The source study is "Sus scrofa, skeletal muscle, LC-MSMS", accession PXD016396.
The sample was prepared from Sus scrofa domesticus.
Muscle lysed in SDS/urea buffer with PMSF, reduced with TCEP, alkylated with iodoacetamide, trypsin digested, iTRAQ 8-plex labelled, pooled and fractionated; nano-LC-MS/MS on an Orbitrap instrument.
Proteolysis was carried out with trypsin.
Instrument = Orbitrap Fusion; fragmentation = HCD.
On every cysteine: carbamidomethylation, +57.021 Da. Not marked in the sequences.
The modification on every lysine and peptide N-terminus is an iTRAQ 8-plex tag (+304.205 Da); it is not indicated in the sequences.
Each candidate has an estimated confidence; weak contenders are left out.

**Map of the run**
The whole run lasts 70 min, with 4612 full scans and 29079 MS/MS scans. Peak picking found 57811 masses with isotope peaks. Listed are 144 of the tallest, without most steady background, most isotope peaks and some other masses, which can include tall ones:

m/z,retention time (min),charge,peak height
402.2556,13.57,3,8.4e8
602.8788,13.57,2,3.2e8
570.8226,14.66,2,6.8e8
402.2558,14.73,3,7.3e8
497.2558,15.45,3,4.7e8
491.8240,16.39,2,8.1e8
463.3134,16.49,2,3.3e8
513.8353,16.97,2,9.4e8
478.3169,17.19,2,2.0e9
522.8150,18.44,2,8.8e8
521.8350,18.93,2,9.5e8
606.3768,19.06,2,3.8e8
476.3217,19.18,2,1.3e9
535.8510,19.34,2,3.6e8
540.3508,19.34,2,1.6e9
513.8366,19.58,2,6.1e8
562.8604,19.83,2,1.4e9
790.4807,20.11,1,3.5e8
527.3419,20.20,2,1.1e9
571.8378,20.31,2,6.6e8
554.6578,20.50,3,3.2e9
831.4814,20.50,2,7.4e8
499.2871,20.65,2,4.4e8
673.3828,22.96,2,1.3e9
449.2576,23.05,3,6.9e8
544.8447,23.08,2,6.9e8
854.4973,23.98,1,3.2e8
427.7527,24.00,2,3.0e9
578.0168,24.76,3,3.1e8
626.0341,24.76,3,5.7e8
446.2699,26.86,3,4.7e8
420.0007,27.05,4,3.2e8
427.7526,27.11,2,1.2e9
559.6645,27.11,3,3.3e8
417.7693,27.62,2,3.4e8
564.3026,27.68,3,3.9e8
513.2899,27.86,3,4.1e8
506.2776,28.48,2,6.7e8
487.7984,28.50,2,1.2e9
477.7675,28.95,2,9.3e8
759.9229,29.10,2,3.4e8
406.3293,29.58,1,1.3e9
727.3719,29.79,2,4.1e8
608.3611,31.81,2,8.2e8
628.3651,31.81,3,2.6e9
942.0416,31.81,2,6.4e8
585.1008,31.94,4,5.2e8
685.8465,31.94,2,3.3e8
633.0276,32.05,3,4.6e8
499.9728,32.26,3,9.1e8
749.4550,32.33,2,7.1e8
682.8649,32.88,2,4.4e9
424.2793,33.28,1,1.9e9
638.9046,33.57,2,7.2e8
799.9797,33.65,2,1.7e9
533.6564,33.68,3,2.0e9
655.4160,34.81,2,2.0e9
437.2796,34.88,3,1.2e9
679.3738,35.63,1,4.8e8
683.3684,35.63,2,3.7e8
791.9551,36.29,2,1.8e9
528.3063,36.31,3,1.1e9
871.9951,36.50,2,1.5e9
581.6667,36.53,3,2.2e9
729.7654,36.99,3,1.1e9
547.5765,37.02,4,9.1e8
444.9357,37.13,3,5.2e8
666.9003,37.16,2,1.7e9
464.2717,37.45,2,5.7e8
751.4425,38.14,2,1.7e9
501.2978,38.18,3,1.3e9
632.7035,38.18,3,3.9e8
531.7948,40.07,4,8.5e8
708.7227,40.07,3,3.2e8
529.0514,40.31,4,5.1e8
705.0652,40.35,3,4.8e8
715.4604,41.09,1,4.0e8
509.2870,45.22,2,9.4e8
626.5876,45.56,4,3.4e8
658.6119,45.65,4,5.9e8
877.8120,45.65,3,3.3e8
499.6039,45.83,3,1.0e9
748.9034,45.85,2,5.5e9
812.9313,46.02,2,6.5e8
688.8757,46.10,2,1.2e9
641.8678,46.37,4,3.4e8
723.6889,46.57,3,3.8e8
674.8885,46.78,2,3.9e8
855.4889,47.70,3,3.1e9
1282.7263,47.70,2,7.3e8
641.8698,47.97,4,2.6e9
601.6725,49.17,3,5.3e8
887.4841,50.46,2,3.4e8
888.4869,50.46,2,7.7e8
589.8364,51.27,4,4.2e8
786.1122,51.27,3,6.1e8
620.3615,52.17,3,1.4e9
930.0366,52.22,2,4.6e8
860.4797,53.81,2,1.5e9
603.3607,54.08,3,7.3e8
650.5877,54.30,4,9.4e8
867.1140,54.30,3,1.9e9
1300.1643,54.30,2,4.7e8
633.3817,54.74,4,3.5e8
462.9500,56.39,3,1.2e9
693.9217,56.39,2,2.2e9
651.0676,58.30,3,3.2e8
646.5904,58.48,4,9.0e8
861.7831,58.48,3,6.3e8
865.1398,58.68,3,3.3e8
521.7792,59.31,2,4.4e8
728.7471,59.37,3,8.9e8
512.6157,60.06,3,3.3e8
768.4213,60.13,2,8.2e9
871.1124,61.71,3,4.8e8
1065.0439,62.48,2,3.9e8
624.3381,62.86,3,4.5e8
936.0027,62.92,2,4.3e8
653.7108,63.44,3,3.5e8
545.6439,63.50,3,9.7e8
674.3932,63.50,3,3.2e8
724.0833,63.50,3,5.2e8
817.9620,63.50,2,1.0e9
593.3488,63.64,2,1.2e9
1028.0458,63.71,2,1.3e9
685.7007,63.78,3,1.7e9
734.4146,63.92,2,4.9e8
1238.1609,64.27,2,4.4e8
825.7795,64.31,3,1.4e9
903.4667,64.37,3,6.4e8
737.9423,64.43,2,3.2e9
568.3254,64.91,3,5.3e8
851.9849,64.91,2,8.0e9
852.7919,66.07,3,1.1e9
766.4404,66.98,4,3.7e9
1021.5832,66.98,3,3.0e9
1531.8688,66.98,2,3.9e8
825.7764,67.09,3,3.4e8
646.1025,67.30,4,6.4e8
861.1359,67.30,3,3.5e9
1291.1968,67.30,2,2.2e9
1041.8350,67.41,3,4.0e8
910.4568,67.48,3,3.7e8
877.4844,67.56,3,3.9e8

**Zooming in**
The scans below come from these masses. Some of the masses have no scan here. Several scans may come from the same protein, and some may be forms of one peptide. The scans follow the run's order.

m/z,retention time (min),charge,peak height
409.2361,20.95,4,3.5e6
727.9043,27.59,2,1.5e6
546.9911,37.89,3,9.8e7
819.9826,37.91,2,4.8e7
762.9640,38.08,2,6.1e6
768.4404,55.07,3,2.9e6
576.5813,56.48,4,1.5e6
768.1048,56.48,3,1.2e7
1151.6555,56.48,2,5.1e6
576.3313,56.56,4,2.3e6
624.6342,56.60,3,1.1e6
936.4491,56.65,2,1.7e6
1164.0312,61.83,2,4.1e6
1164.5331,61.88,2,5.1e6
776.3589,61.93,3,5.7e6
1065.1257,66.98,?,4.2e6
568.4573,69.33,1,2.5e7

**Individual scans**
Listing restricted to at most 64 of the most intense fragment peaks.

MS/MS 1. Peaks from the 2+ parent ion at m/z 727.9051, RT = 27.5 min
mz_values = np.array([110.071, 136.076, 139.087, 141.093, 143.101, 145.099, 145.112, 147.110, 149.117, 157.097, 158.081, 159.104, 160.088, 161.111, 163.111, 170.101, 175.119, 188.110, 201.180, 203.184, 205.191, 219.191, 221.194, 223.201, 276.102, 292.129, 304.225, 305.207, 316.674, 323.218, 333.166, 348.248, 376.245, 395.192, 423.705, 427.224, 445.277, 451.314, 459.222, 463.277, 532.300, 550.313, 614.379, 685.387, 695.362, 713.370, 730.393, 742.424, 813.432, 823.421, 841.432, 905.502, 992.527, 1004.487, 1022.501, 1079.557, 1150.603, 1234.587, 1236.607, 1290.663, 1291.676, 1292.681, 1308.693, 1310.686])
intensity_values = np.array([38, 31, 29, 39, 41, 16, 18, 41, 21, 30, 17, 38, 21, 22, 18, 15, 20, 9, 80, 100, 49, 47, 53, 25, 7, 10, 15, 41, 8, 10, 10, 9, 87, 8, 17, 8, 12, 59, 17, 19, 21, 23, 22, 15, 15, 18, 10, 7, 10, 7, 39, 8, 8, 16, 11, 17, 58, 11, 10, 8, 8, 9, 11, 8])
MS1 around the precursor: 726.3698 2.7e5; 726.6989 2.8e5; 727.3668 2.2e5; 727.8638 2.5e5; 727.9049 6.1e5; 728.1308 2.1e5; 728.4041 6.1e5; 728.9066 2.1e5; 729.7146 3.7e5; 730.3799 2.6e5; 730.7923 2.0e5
Peptide: ASSYQYK
Probability correct: 99%
Ion assignments: 136.076 -> immonium Y; 305.207 -> tag ion; 348.248 -> a1; 376.245 -> b1; 451.314 -> y1; 463.277 -> b2; 532.300 -> b3-H2O; 550.313 -> b3; 614.379 -> y2; 695.362 -> b4-H2O; 713.370 -> b4; 742.424 -> y3; 813.432 -> a5; 823.421 -> b5-H2O; 841.432 -> b5; 905.502 -> y4; 992.527 -> y5; 1004.487 -> b6; 1079.557 -> y6

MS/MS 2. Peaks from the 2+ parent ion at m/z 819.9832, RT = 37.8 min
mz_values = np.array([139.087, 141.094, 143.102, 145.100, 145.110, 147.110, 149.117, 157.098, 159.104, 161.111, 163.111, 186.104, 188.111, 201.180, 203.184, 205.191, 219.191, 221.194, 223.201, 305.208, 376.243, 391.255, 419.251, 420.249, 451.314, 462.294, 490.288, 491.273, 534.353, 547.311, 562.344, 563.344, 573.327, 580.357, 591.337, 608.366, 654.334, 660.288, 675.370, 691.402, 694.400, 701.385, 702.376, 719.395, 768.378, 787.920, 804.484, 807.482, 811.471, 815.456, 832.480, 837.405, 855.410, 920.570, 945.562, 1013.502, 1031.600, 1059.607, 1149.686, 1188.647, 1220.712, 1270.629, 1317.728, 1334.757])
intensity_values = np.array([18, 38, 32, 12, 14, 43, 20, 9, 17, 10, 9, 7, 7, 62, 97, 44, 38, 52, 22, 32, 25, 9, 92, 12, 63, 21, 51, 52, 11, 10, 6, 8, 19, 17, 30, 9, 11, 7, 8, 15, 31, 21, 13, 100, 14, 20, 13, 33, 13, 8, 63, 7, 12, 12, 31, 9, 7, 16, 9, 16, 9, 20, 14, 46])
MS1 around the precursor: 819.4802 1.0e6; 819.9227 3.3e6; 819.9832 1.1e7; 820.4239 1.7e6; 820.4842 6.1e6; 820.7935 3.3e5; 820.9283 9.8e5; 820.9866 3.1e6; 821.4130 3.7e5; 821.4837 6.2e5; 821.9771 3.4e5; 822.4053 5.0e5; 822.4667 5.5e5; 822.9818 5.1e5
Peptide: NATQILNEK
Probability correct: 99%
Ion assignments: 391.255 -> a1; 419.251 -> b1; 451.314 -> y1; 462.294 -> a2; 490.288 -> b2; 562.344 -> y2-H2O; 563.344 -> a3; 573.327 -> b3-H2O; 580.357 -> y2; 591.337 -> b3; 691.402 -> a4; 694.400 -> y3; 701.385 -> b4-H2O; 702.376 -> b4-NH3; 719.395 -> b4; 804.484 -> a5; 807.482 -> y4; 811.471 -> p-NH3^2+; 815.456 -> b5-NH3; 832.480 -> b5; 920.570 -> y5; 945.562 -> b6; 1031.600 -> y6-NH3; 1059.607 -> b7; 1149.686 -> y7; 1188.647 -> b8; 1220.712 -> y8

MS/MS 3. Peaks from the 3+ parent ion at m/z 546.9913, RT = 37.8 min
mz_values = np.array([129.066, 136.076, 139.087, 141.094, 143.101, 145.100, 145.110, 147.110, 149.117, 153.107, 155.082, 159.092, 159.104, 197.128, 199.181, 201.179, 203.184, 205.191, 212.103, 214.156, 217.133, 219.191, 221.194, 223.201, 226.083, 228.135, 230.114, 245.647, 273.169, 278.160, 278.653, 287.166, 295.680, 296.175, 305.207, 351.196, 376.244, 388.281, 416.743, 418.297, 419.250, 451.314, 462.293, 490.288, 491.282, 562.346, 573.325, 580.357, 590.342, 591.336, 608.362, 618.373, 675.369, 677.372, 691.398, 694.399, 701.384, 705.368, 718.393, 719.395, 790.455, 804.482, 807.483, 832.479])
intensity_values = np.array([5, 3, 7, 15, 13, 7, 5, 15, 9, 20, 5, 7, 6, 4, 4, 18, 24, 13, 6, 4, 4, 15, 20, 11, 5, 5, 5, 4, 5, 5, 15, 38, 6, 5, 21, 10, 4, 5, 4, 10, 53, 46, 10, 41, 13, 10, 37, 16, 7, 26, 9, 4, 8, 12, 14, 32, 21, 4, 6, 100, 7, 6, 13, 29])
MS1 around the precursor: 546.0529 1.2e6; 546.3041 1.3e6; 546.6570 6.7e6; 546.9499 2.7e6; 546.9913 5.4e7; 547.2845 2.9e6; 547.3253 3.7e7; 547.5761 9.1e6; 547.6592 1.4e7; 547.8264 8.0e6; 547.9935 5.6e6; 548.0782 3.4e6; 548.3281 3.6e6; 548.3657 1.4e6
The same neutral mass as scan 2, at another charge and at about the same time. Recurring here: scan 2's b2, b3, b4, b5, y1, y2, y3 and y4.
Peptide: NATQILNEK
Probability correct: 99%
Ion assignments: 212.103 -> int. TQ-H2O; 228.135 -> int. LN; 230.114 -> int. TQ; 419.250 -> b1; 451.314 -> y1; 462.293 -> a2; 490.288 -> b2; 562.346 -> y2-H2O; 573.325 -> b3-H2O; 580.357 -> y2; 591.336 -> b3; 677.372 -> y3-NH3; 691.398 -> a4; 694.399 -> y3; 701.384 -> b4-H2O; 719.395 -> b4; 790.455 -> y4-NH3; 804.482 -> a5; 807.483 -> y4; 832.479 -> b5

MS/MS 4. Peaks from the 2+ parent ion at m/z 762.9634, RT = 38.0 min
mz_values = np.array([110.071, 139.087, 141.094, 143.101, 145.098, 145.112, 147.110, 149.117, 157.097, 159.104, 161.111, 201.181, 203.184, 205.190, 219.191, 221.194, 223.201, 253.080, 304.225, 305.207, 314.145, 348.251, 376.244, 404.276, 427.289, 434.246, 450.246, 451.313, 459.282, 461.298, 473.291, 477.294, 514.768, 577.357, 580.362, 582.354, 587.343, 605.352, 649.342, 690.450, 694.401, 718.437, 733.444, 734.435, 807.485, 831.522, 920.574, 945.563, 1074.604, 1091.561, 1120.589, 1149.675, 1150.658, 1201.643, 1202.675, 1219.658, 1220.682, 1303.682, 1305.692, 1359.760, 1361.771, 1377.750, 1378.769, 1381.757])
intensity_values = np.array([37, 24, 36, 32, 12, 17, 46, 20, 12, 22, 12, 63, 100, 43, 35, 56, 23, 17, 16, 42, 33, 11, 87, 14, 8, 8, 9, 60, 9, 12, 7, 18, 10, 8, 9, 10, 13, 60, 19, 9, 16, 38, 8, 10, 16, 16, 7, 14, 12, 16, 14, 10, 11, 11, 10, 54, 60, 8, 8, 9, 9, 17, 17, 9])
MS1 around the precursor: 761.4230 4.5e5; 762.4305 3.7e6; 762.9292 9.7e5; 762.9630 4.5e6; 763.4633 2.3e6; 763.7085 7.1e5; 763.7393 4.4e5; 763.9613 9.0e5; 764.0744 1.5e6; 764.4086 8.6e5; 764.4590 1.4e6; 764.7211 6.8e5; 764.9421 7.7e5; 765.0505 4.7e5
Compared with scan 2, this peptide measures about 114.04 Da lighter. Shared peaks include scan 2's y1, y2, y3, y4, y5 and y7. Shifted by that mass: scan 2's b2 to 376.244 (b1 here), b3 to 477.294 (b2 here), b4 to 605.352 (b3 here), b5 to 718.437 (b4 here), b6 to 831.522 (b5 here).
Peptide: ATQILNEK
Probability correct: 99%
Ion assignments: 348.251 -> a1; 376.244 -> b1; 451.313 -> y1; 459.282 -> b2-H2O; 477.294 -> b2; 577.357 -> a3; 580.362 -> y2; 587.343 -> b3-H2O; 605.352 -> b3; 694.401 -> y3; 718.437 -> b4; 807.485 -> y4; 831.522 -> b5; 920.574 -> y5; 945.563 -> b6; 1074.604 -> b7; 1149.675 -> y7

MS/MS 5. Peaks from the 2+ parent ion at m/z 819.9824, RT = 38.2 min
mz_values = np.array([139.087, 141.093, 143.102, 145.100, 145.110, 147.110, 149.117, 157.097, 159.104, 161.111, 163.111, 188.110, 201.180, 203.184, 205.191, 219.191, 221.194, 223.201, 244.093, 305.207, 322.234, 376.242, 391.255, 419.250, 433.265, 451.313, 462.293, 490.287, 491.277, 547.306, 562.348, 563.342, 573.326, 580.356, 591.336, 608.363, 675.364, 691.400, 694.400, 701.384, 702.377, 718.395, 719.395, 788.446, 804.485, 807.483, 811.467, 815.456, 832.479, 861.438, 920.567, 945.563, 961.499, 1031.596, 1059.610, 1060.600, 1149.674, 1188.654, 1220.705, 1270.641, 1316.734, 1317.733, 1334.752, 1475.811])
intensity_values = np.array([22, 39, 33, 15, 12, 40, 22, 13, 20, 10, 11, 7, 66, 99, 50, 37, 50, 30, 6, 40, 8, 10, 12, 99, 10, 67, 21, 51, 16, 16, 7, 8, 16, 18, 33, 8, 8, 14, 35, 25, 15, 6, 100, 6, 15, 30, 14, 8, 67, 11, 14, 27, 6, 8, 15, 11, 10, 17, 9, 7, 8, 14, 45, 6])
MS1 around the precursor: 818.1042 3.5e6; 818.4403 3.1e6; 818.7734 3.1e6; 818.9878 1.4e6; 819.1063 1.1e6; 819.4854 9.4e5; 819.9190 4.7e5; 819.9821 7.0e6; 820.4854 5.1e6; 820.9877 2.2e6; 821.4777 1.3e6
Same precursor as scan 2 and at about the same time. Recurring here: that scan's b8, y1, y2, y3, y4, y5, y7 and y8.
Peptide: NATQILNEK
Probability correct: 99%
Ion assignments: 244.093 -> int. NE; 391.255 -> a1; 419.250 -> b1; 451.313 -> y1; 462.293 -> a2; 490.287 -> b2; 562.348 -> y2-H2O; 563.342 -> a3; 573.326 -> b3-H2O; 580.356 -> y2; 591.336 -> b3; 691.400 -> a4; 694.400 -> y3; 701.384 -> b4-H2O; 702.377 -> b4-NH3; 719.395 -> b4; 804.485 -> a5; 807.483 -> y4; 811.467 -> p-NH3^2+; 815.456 -> b5-NH3; 832.479 -> b5; 920.567 -> y5; 945.563 -> b6; 1031.596 -> y6-NH3; 1059.610 -> b7; 1149.674 -> y7; 1188.654 -> b8; 1220.705 -> y8

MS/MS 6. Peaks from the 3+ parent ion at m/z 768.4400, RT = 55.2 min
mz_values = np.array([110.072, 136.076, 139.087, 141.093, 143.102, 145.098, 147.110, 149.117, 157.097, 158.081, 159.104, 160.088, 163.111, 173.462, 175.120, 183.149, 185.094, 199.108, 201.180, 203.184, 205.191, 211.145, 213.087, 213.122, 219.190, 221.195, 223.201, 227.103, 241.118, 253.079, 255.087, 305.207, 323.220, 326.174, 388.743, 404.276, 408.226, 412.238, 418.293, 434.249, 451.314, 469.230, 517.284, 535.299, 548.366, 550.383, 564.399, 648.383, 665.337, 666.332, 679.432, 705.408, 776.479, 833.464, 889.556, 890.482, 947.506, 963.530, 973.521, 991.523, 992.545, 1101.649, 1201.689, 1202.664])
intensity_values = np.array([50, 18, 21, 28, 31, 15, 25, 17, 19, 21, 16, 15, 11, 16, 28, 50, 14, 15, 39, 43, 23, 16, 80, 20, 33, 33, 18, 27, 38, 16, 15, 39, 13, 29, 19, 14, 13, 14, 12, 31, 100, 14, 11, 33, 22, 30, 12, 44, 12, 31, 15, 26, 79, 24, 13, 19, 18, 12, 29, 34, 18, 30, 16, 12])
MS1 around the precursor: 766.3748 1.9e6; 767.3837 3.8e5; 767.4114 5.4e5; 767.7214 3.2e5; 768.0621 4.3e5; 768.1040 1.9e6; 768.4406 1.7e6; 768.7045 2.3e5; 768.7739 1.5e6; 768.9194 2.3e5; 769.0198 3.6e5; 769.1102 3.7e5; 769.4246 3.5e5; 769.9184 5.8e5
Peptide: ETIGQGTPIPDLPEVK picked at isotope +1
Probability correct: 99%
Ion assignments: 388.743 -> y4^2+; 434.249 -> b1; 451.314 -> y1; 517.284 -> b2-H2O; 535.299 -> b2; 550.383 -> y2; 648.383 -> b3; 679.432 -> y3; 705.408 -> b4; 776.479 -> y4; 833.464 -> b5; 889.556 -> y5; 890.482 -> b6; 963.530 -> a7; 973.521 -> b7-H2O; 991.523 -> b7; 1101.649 -> y7; 1201.689 -> b9

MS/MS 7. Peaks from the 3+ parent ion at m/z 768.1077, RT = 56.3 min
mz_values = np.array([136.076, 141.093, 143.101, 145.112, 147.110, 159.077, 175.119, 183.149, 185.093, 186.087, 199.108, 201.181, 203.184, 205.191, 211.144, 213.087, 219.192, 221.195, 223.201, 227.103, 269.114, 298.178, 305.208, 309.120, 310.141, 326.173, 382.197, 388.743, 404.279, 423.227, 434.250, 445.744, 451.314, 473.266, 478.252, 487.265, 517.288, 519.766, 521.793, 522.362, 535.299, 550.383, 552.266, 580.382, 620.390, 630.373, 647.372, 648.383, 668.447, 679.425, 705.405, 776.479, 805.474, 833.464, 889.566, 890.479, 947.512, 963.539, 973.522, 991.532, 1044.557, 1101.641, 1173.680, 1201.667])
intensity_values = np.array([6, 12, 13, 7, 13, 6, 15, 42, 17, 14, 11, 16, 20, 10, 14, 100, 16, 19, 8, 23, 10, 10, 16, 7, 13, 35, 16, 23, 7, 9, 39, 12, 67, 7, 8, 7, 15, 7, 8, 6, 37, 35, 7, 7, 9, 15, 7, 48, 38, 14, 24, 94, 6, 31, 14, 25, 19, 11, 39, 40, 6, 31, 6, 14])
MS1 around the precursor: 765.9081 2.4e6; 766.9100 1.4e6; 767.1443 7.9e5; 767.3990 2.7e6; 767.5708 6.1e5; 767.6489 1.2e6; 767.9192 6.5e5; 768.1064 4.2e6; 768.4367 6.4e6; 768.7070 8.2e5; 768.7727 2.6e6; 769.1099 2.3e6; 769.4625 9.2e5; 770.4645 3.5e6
Peptide: ETIGQGTPIPDLPEVK
Probability correct: 99%
Ion assignments: 159.077 -> int. GT; 183.149 -> int. PI-CO; 185.093 -> int. PD-CO; 186.087 -> int. GQ; 199.108 -> int. TP; 211.144 -> int. PI; 213.087 -> int. PD; 227.103 -> int. PE; 305.208 -> tag ion; 388.743 -> y4^2+; 434.250 -> b1; 451.314 -> y1; 517.288 -> b2-H2O; 535.299 -> b2; 550.383 -> y2; 552.266 -> int. PDLPE; 620.390 -> a3; 630.373 -> b3-H2O; 648.383 -> b3; 679.425 -> y3; 705.405 -> b4; 776.479 -> y4; 805.474 -> a5; 833.464 -> b5; 889.566 -> y5; 890.479 -> b6; 963.539 -> a7; 973.522 -> b7-H2O; 991.532 -> b7; 1101.641 -> y7; 1173.680 -> a9; 1201.667 -> b9

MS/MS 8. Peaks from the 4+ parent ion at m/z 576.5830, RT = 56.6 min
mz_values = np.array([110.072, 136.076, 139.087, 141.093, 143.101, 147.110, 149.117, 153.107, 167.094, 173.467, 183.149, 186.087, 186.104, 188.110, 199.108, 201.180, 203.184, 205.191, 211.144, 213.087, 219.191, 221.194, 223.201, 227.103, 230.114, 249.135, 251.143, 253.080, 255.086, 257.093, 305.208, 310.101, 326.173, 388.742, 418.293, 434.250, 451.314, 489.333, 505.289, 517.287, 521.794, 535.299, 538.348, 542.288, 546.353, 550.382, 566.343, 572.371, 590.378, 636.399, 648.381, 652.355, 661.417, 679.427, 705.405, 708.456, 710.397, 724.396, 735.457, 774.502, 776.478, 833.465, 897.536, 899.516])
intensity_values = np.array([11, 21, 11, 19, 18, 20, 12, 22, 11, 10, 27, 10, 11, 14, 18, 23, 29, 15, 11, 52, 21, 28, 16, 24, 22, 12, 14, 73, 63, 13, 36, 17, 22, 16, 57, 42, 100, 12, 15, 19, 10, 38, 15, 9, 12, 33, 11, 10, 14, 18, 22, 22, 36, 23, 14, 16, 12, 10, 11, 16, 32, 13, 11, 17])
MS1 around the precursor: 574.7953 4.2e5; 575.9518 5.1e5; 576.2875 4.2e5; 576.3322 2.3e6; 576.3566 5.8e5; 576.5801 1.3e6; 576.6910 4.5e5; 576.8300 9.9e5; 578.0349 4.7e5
Peptide: ETIGQGTPIPDLPEVK picked at isotope +1
Probability correct: 99%
Ion assignments: 388.742 -> y4^2+; 434.250 -> b1; 451.314 -> y1; 517.287 -> b2-H2O; 535.299 -> b2; 550.382 -> y2; 648.381 -> b3; 661.417 -> y3-H2O; 679.427 -> y3; 705.405 -> b4; 776.478 -> y4; 833.465 -> b5

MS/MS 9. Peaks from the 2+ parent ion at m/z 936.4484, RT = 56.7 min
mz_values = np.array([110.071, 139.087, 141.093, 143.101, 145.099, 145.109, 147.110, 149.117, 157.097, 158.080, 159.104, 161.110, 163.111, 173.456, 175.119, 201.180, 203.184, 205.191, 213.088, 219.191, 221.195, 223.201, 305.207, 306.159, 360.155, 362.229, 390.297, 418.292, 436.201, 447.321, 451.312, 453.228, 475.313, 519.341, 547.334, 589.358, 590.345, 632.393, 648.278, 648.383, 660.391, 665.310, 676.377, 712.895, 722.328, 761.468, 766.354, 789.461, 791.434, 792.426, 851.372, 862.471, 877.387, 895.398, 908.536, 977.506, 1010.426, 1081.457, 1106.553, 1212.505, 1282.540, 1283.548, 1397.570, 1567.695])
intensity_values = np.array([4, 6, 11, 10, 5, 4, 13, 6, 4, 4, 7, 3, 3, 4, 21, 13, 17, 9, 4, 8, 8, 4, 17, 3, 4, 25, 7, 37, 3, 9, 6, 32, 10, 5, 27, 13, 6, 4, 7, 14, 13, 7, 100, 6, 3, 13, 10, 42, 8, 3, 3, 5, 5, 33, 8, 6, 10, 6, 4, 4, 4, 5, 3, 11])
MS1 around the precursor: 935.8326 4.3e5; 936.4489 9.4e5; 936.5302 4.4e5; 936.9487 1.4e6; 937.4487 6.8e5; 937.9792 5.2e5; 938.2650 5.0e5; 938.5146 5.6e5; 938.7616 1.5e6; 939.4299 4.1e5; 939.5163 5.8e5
Peptide: GLNAMAN[+0.9840]ETPDFMR
Probability correct: 99%
Ion assignments: 175.119 -> y1; 306.159 -> y2; 360.155 -> int. PDF; 362.229 -> b1; 436.201 -> y3-NH3; 447.321 -> a2; 453.228 -> y3; 475.313 -> b2; 589.358 -> b3; 648.278 -> y5-NH3; 660.391 -> b4; 665.310 -> y5; 766.354 -> y6; 791.434 -> b5; 862.471 -> b6; 877.387 -> y7-H2O; 895.398 -> y7; 977.506 -> b7; 1010.426 -> y8; 1081.457 -> y9; 1106.553 -> b8; 1212.505 -> y10; 1283.548 -> y11; 1397.570 -> y12

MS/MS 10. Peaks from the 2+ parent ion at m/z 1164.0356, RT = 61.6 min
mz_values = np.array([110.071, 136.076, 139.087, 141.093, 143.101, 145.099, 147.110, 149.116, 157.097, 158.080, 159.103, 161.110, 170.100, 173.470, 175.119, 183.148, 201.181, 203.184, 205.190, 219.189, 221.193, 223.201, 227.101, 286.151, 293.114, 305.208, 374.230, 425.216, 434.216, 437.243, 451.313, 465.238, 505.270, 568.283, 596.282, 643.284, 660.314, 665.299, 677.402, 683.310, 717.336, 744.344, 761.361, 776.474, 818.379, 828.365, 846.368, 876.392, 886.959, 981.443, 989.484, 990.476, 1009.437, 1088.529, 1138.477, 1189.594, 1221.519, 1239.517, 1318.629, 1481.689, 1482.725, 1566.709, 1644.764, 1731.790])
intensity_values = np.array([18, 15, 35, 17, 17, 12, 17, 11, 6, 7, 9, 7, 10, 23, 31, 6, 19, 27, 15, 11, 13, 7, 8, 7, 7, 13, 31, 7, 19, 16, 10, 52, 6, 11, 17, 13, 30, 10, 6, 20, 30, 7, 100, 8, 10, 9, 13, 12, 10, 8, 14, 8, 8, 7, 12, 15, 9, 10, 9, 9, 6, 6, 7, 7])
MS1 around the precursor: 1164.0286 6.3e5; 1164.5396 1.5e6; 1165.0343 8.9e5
Peptide: CMSYYETVLDTPEMQR
Probability correct: 99%
Ion assignments: 136.076 -> immonium Y; 175.119 -> y1; 227.101 -> int. PE; 286.151 -> y2-NH3; 293.114 -> int. YE; 434.216 -> y3; 437.243 -> a1; 465.238 -> b1; 568.283 -> a2; 596.282 -> b2; 643.284 -> y5-NH3; 660.314 -> y5; 665.299 -> b3-H2O; 683.310 -> b3; 744.344 -> y6-NH3; 761.361 -> y6; 818.379 -> a4; 828.365 -> b4-H2O; 846.368 -> b4; 876.392 -> y7; 981.443 -> a5; 989.484 -> y8; 1009.437 -> b5; 1088.529 -> y9; 1138.477 -> b6; 1189.594 -> y10; 1221.519 -> b7-H2O; 1239.517 -> b7; 1318.629 -> y11; 1481.689 -> y12; 1566.709 -> b10; 1644.764 -> y13; 1731.790 -> y14

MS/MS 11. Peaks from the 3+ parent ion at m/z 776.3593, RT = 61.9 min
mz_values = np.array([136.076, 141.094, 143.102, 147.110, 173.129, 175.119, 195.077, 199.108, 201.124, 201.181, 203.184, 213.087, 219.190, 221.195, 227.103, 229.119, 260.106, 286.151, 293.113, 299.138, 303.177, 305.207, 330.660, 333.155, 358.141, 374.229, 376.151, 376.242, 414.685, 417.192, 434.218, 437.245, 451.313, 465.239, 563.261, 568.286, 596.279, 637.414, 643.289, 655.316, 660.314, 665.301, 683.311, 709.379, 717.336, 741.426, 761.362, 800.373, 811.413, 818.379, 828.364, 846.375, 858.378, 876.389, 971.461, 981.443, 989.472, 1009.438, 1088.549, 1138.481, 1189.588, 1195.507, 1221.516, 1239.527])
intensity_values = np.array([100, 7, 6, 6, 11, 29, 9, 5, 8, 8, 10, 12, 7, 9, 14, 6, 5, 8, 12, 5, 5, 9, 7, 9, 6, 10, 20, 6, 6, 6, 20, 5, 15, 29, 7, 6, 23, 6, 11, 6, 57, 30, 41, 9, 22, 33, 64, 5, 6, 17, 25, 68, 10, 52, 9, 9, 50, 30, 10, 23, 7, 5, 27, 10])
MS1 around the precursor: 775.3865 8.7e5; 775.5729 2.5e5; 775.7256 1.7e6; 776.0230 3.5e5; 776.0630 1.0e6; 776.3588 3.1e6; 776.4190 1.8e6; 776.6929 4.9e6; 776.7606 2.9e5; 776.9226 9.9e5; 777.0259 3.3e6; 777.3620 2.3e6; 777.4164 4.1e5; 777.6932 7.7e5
Same neutral mass as scan 10, at another charge and at about the same time. The peaks in common include that scan's y1, y3, y5, y6, y7, y8, y9 and y10.
Peptide: CMSYYETVLDTPEMQR
Probability correct: 99%
Ion assignments: 136.076 -> immonium Y; 173.129 -> int. TV-CO; 175.119 -> y1; 199.108 -> int. TP; 201.124 -> int. TV; 227.103 -> int. PE; 229.119 -> int. LD; 260.106 -> int. MQ; 286.151 -> y2-NH3; 293.113 -> int. YE; 303.177 -> y2; 330.660 -> y5^2+; 358.141 -> int. PEM; 417.192 -> y3-NH3; 434.218 -> y3; 437.245 -> a1; 465.239 -> b1; 563.261 -> y4; 568.286 -> a2; 596.279 -> b2; 643.289 -> y5-NH3; 655.316 -> a3; 660.314 -> y5; 665.301 -> b3-H2O; 683.311 -> b3; 761.362 -> y6; 818.379 -> a4; 828.364 -> b4-H2O; 846.375 -> b4; 858.378 -> y7-H2O; 876.389 -> y7; 971.461 -> y8-H2O; 981.443 -> a5; 989.472 -> y8; 1009.438 -> b5; 1088.549 -> y9; 1138.481 -> b6; 1189.588 -> y10; 1221.516 -> b7-H2O; 1239.527 -> b7

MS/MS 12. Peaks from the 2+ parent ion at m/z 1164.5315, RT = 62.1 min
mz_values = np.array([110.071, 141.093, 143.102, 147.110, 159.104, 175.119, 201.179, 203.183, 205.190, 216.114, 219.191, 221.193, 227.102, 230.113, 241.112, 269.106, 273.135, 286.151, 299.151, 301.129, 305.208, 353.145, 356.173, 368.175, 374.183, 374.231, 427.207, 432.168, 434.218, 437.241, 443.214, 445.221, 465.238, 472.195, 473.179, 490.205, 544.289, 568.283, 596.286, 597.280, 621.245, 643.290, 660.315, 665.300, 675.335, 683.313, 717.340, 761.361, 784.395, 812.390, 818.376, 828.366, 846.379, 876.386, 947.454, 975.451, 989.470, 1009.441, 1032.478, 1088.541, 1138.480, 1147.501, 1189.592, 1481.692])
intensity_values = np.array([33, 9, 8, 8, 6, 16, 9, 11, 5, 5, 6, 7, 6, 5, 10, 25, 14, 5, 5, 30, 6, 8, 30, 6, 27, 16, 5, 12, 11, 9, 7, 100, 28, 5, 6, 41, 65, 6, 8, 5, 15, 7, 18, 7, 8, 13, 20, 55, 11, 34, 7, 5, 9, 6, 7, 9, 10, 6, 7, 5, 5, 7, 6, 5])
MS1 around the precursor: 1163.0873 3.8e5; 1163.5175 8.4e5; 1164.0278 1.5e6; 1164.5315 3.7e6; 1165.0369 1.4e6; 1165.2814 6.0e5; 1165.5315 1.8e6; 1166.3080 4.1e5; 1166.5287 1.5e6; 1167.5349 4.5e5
Peptide: CMSYYETVLDTPEMQR picked at isotope +1
Probability correct: 99%
Ion assignments: 175.119 -> y1; 286.151 -> y2-NH3; 434.218 -> y3; 465.238 -> b1; 568.283 -> a2; 596.286 -> b2; 643.290 -> y5-NH3; 660.315 -> y5; 665.300 -> b3-H2O; 683.313 -> b3; 761.361 -> y6; 828.366 -> b4-H2O; 846.379 -> b4; 876.386 -> y7; 989.470 -> y8; 1009.441 -> b5; 1088.541 -> y9; 1138.480 -> b6; 1189.592 -> y10; 1481.692 -> y12

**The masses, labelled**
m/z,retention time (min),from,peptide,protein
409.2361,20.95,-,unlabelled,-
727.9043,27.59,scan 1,ASSYQYK,Nebulin isoform 3 (A0A481BBQ7)
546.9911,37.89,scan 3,NATQILNEK,Nebulin isoform 3 (A0A481BBQ7)
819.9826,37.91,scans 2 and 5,NATQILNEK,Nebulin isoform 3 (A0A481BBQ7)
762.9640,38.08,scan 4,ATQILNEK,Nebulin isoform 3 (A0A481BBQ7)
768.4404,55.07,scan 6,ETIGQGTPIPDLPEVK picked at isotope +1,Nebulin isoform 3 (A0A481BBQ7)
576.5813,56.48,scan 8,ETIGQGTPIPDLPEVK picked at isotope +1,Nebulin isoform 3 (A0A481BBQ7)
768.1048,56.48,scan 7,ETIGQGTPIPDLPEVK,Nebulin isoform 3 (A0A481BBQ7)
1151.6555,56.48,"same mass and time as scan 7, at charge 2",ETIGQGTPIPDLPEVK,Nebulin isoform 3 (A0A481BBQ7)
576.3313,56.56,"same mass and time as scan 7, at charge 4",ETIGQGTPIPDLPEVK,Nebulin isoform 3 (A0A481BBQ7)
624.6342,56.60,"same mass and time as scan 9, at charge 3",GLNAMAN[+0.9840]ETPDFMR,Nebulin isoform 3 (A0A481BBQ7)
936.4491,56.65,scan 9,GLNAMAN[+0.9840]ETPDFMR,Nebulin isoform 3 (A0A481BBQ7)
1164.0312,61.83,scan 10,CMSYYETVLDTPEMQR,Nebulin isoform 3 (A0A481BBQ7)
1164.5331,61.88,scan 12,CMSYYETVLDTPEMQR picked at isotope +1,Nebulin isoform 3 (A0A481BBQ7)
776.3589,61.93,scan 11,CMSYYETVLDTPEMQR,Nebulin isoform 3 (A0A481BBQ7)
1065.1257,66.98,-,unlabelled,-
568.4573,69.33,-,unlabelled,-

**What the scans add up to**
- Scans 1, 2, 3, 4, 5, 6, 7, 8, 9, 10, 11 and 12: 6 peptides of Nebulin isoform 3 (A0A481BBQ7). These scans cover residues 5835-5841, 5974-5982, 5996-6009, 6064-6079 and 6160-6175 of its 6704 residues.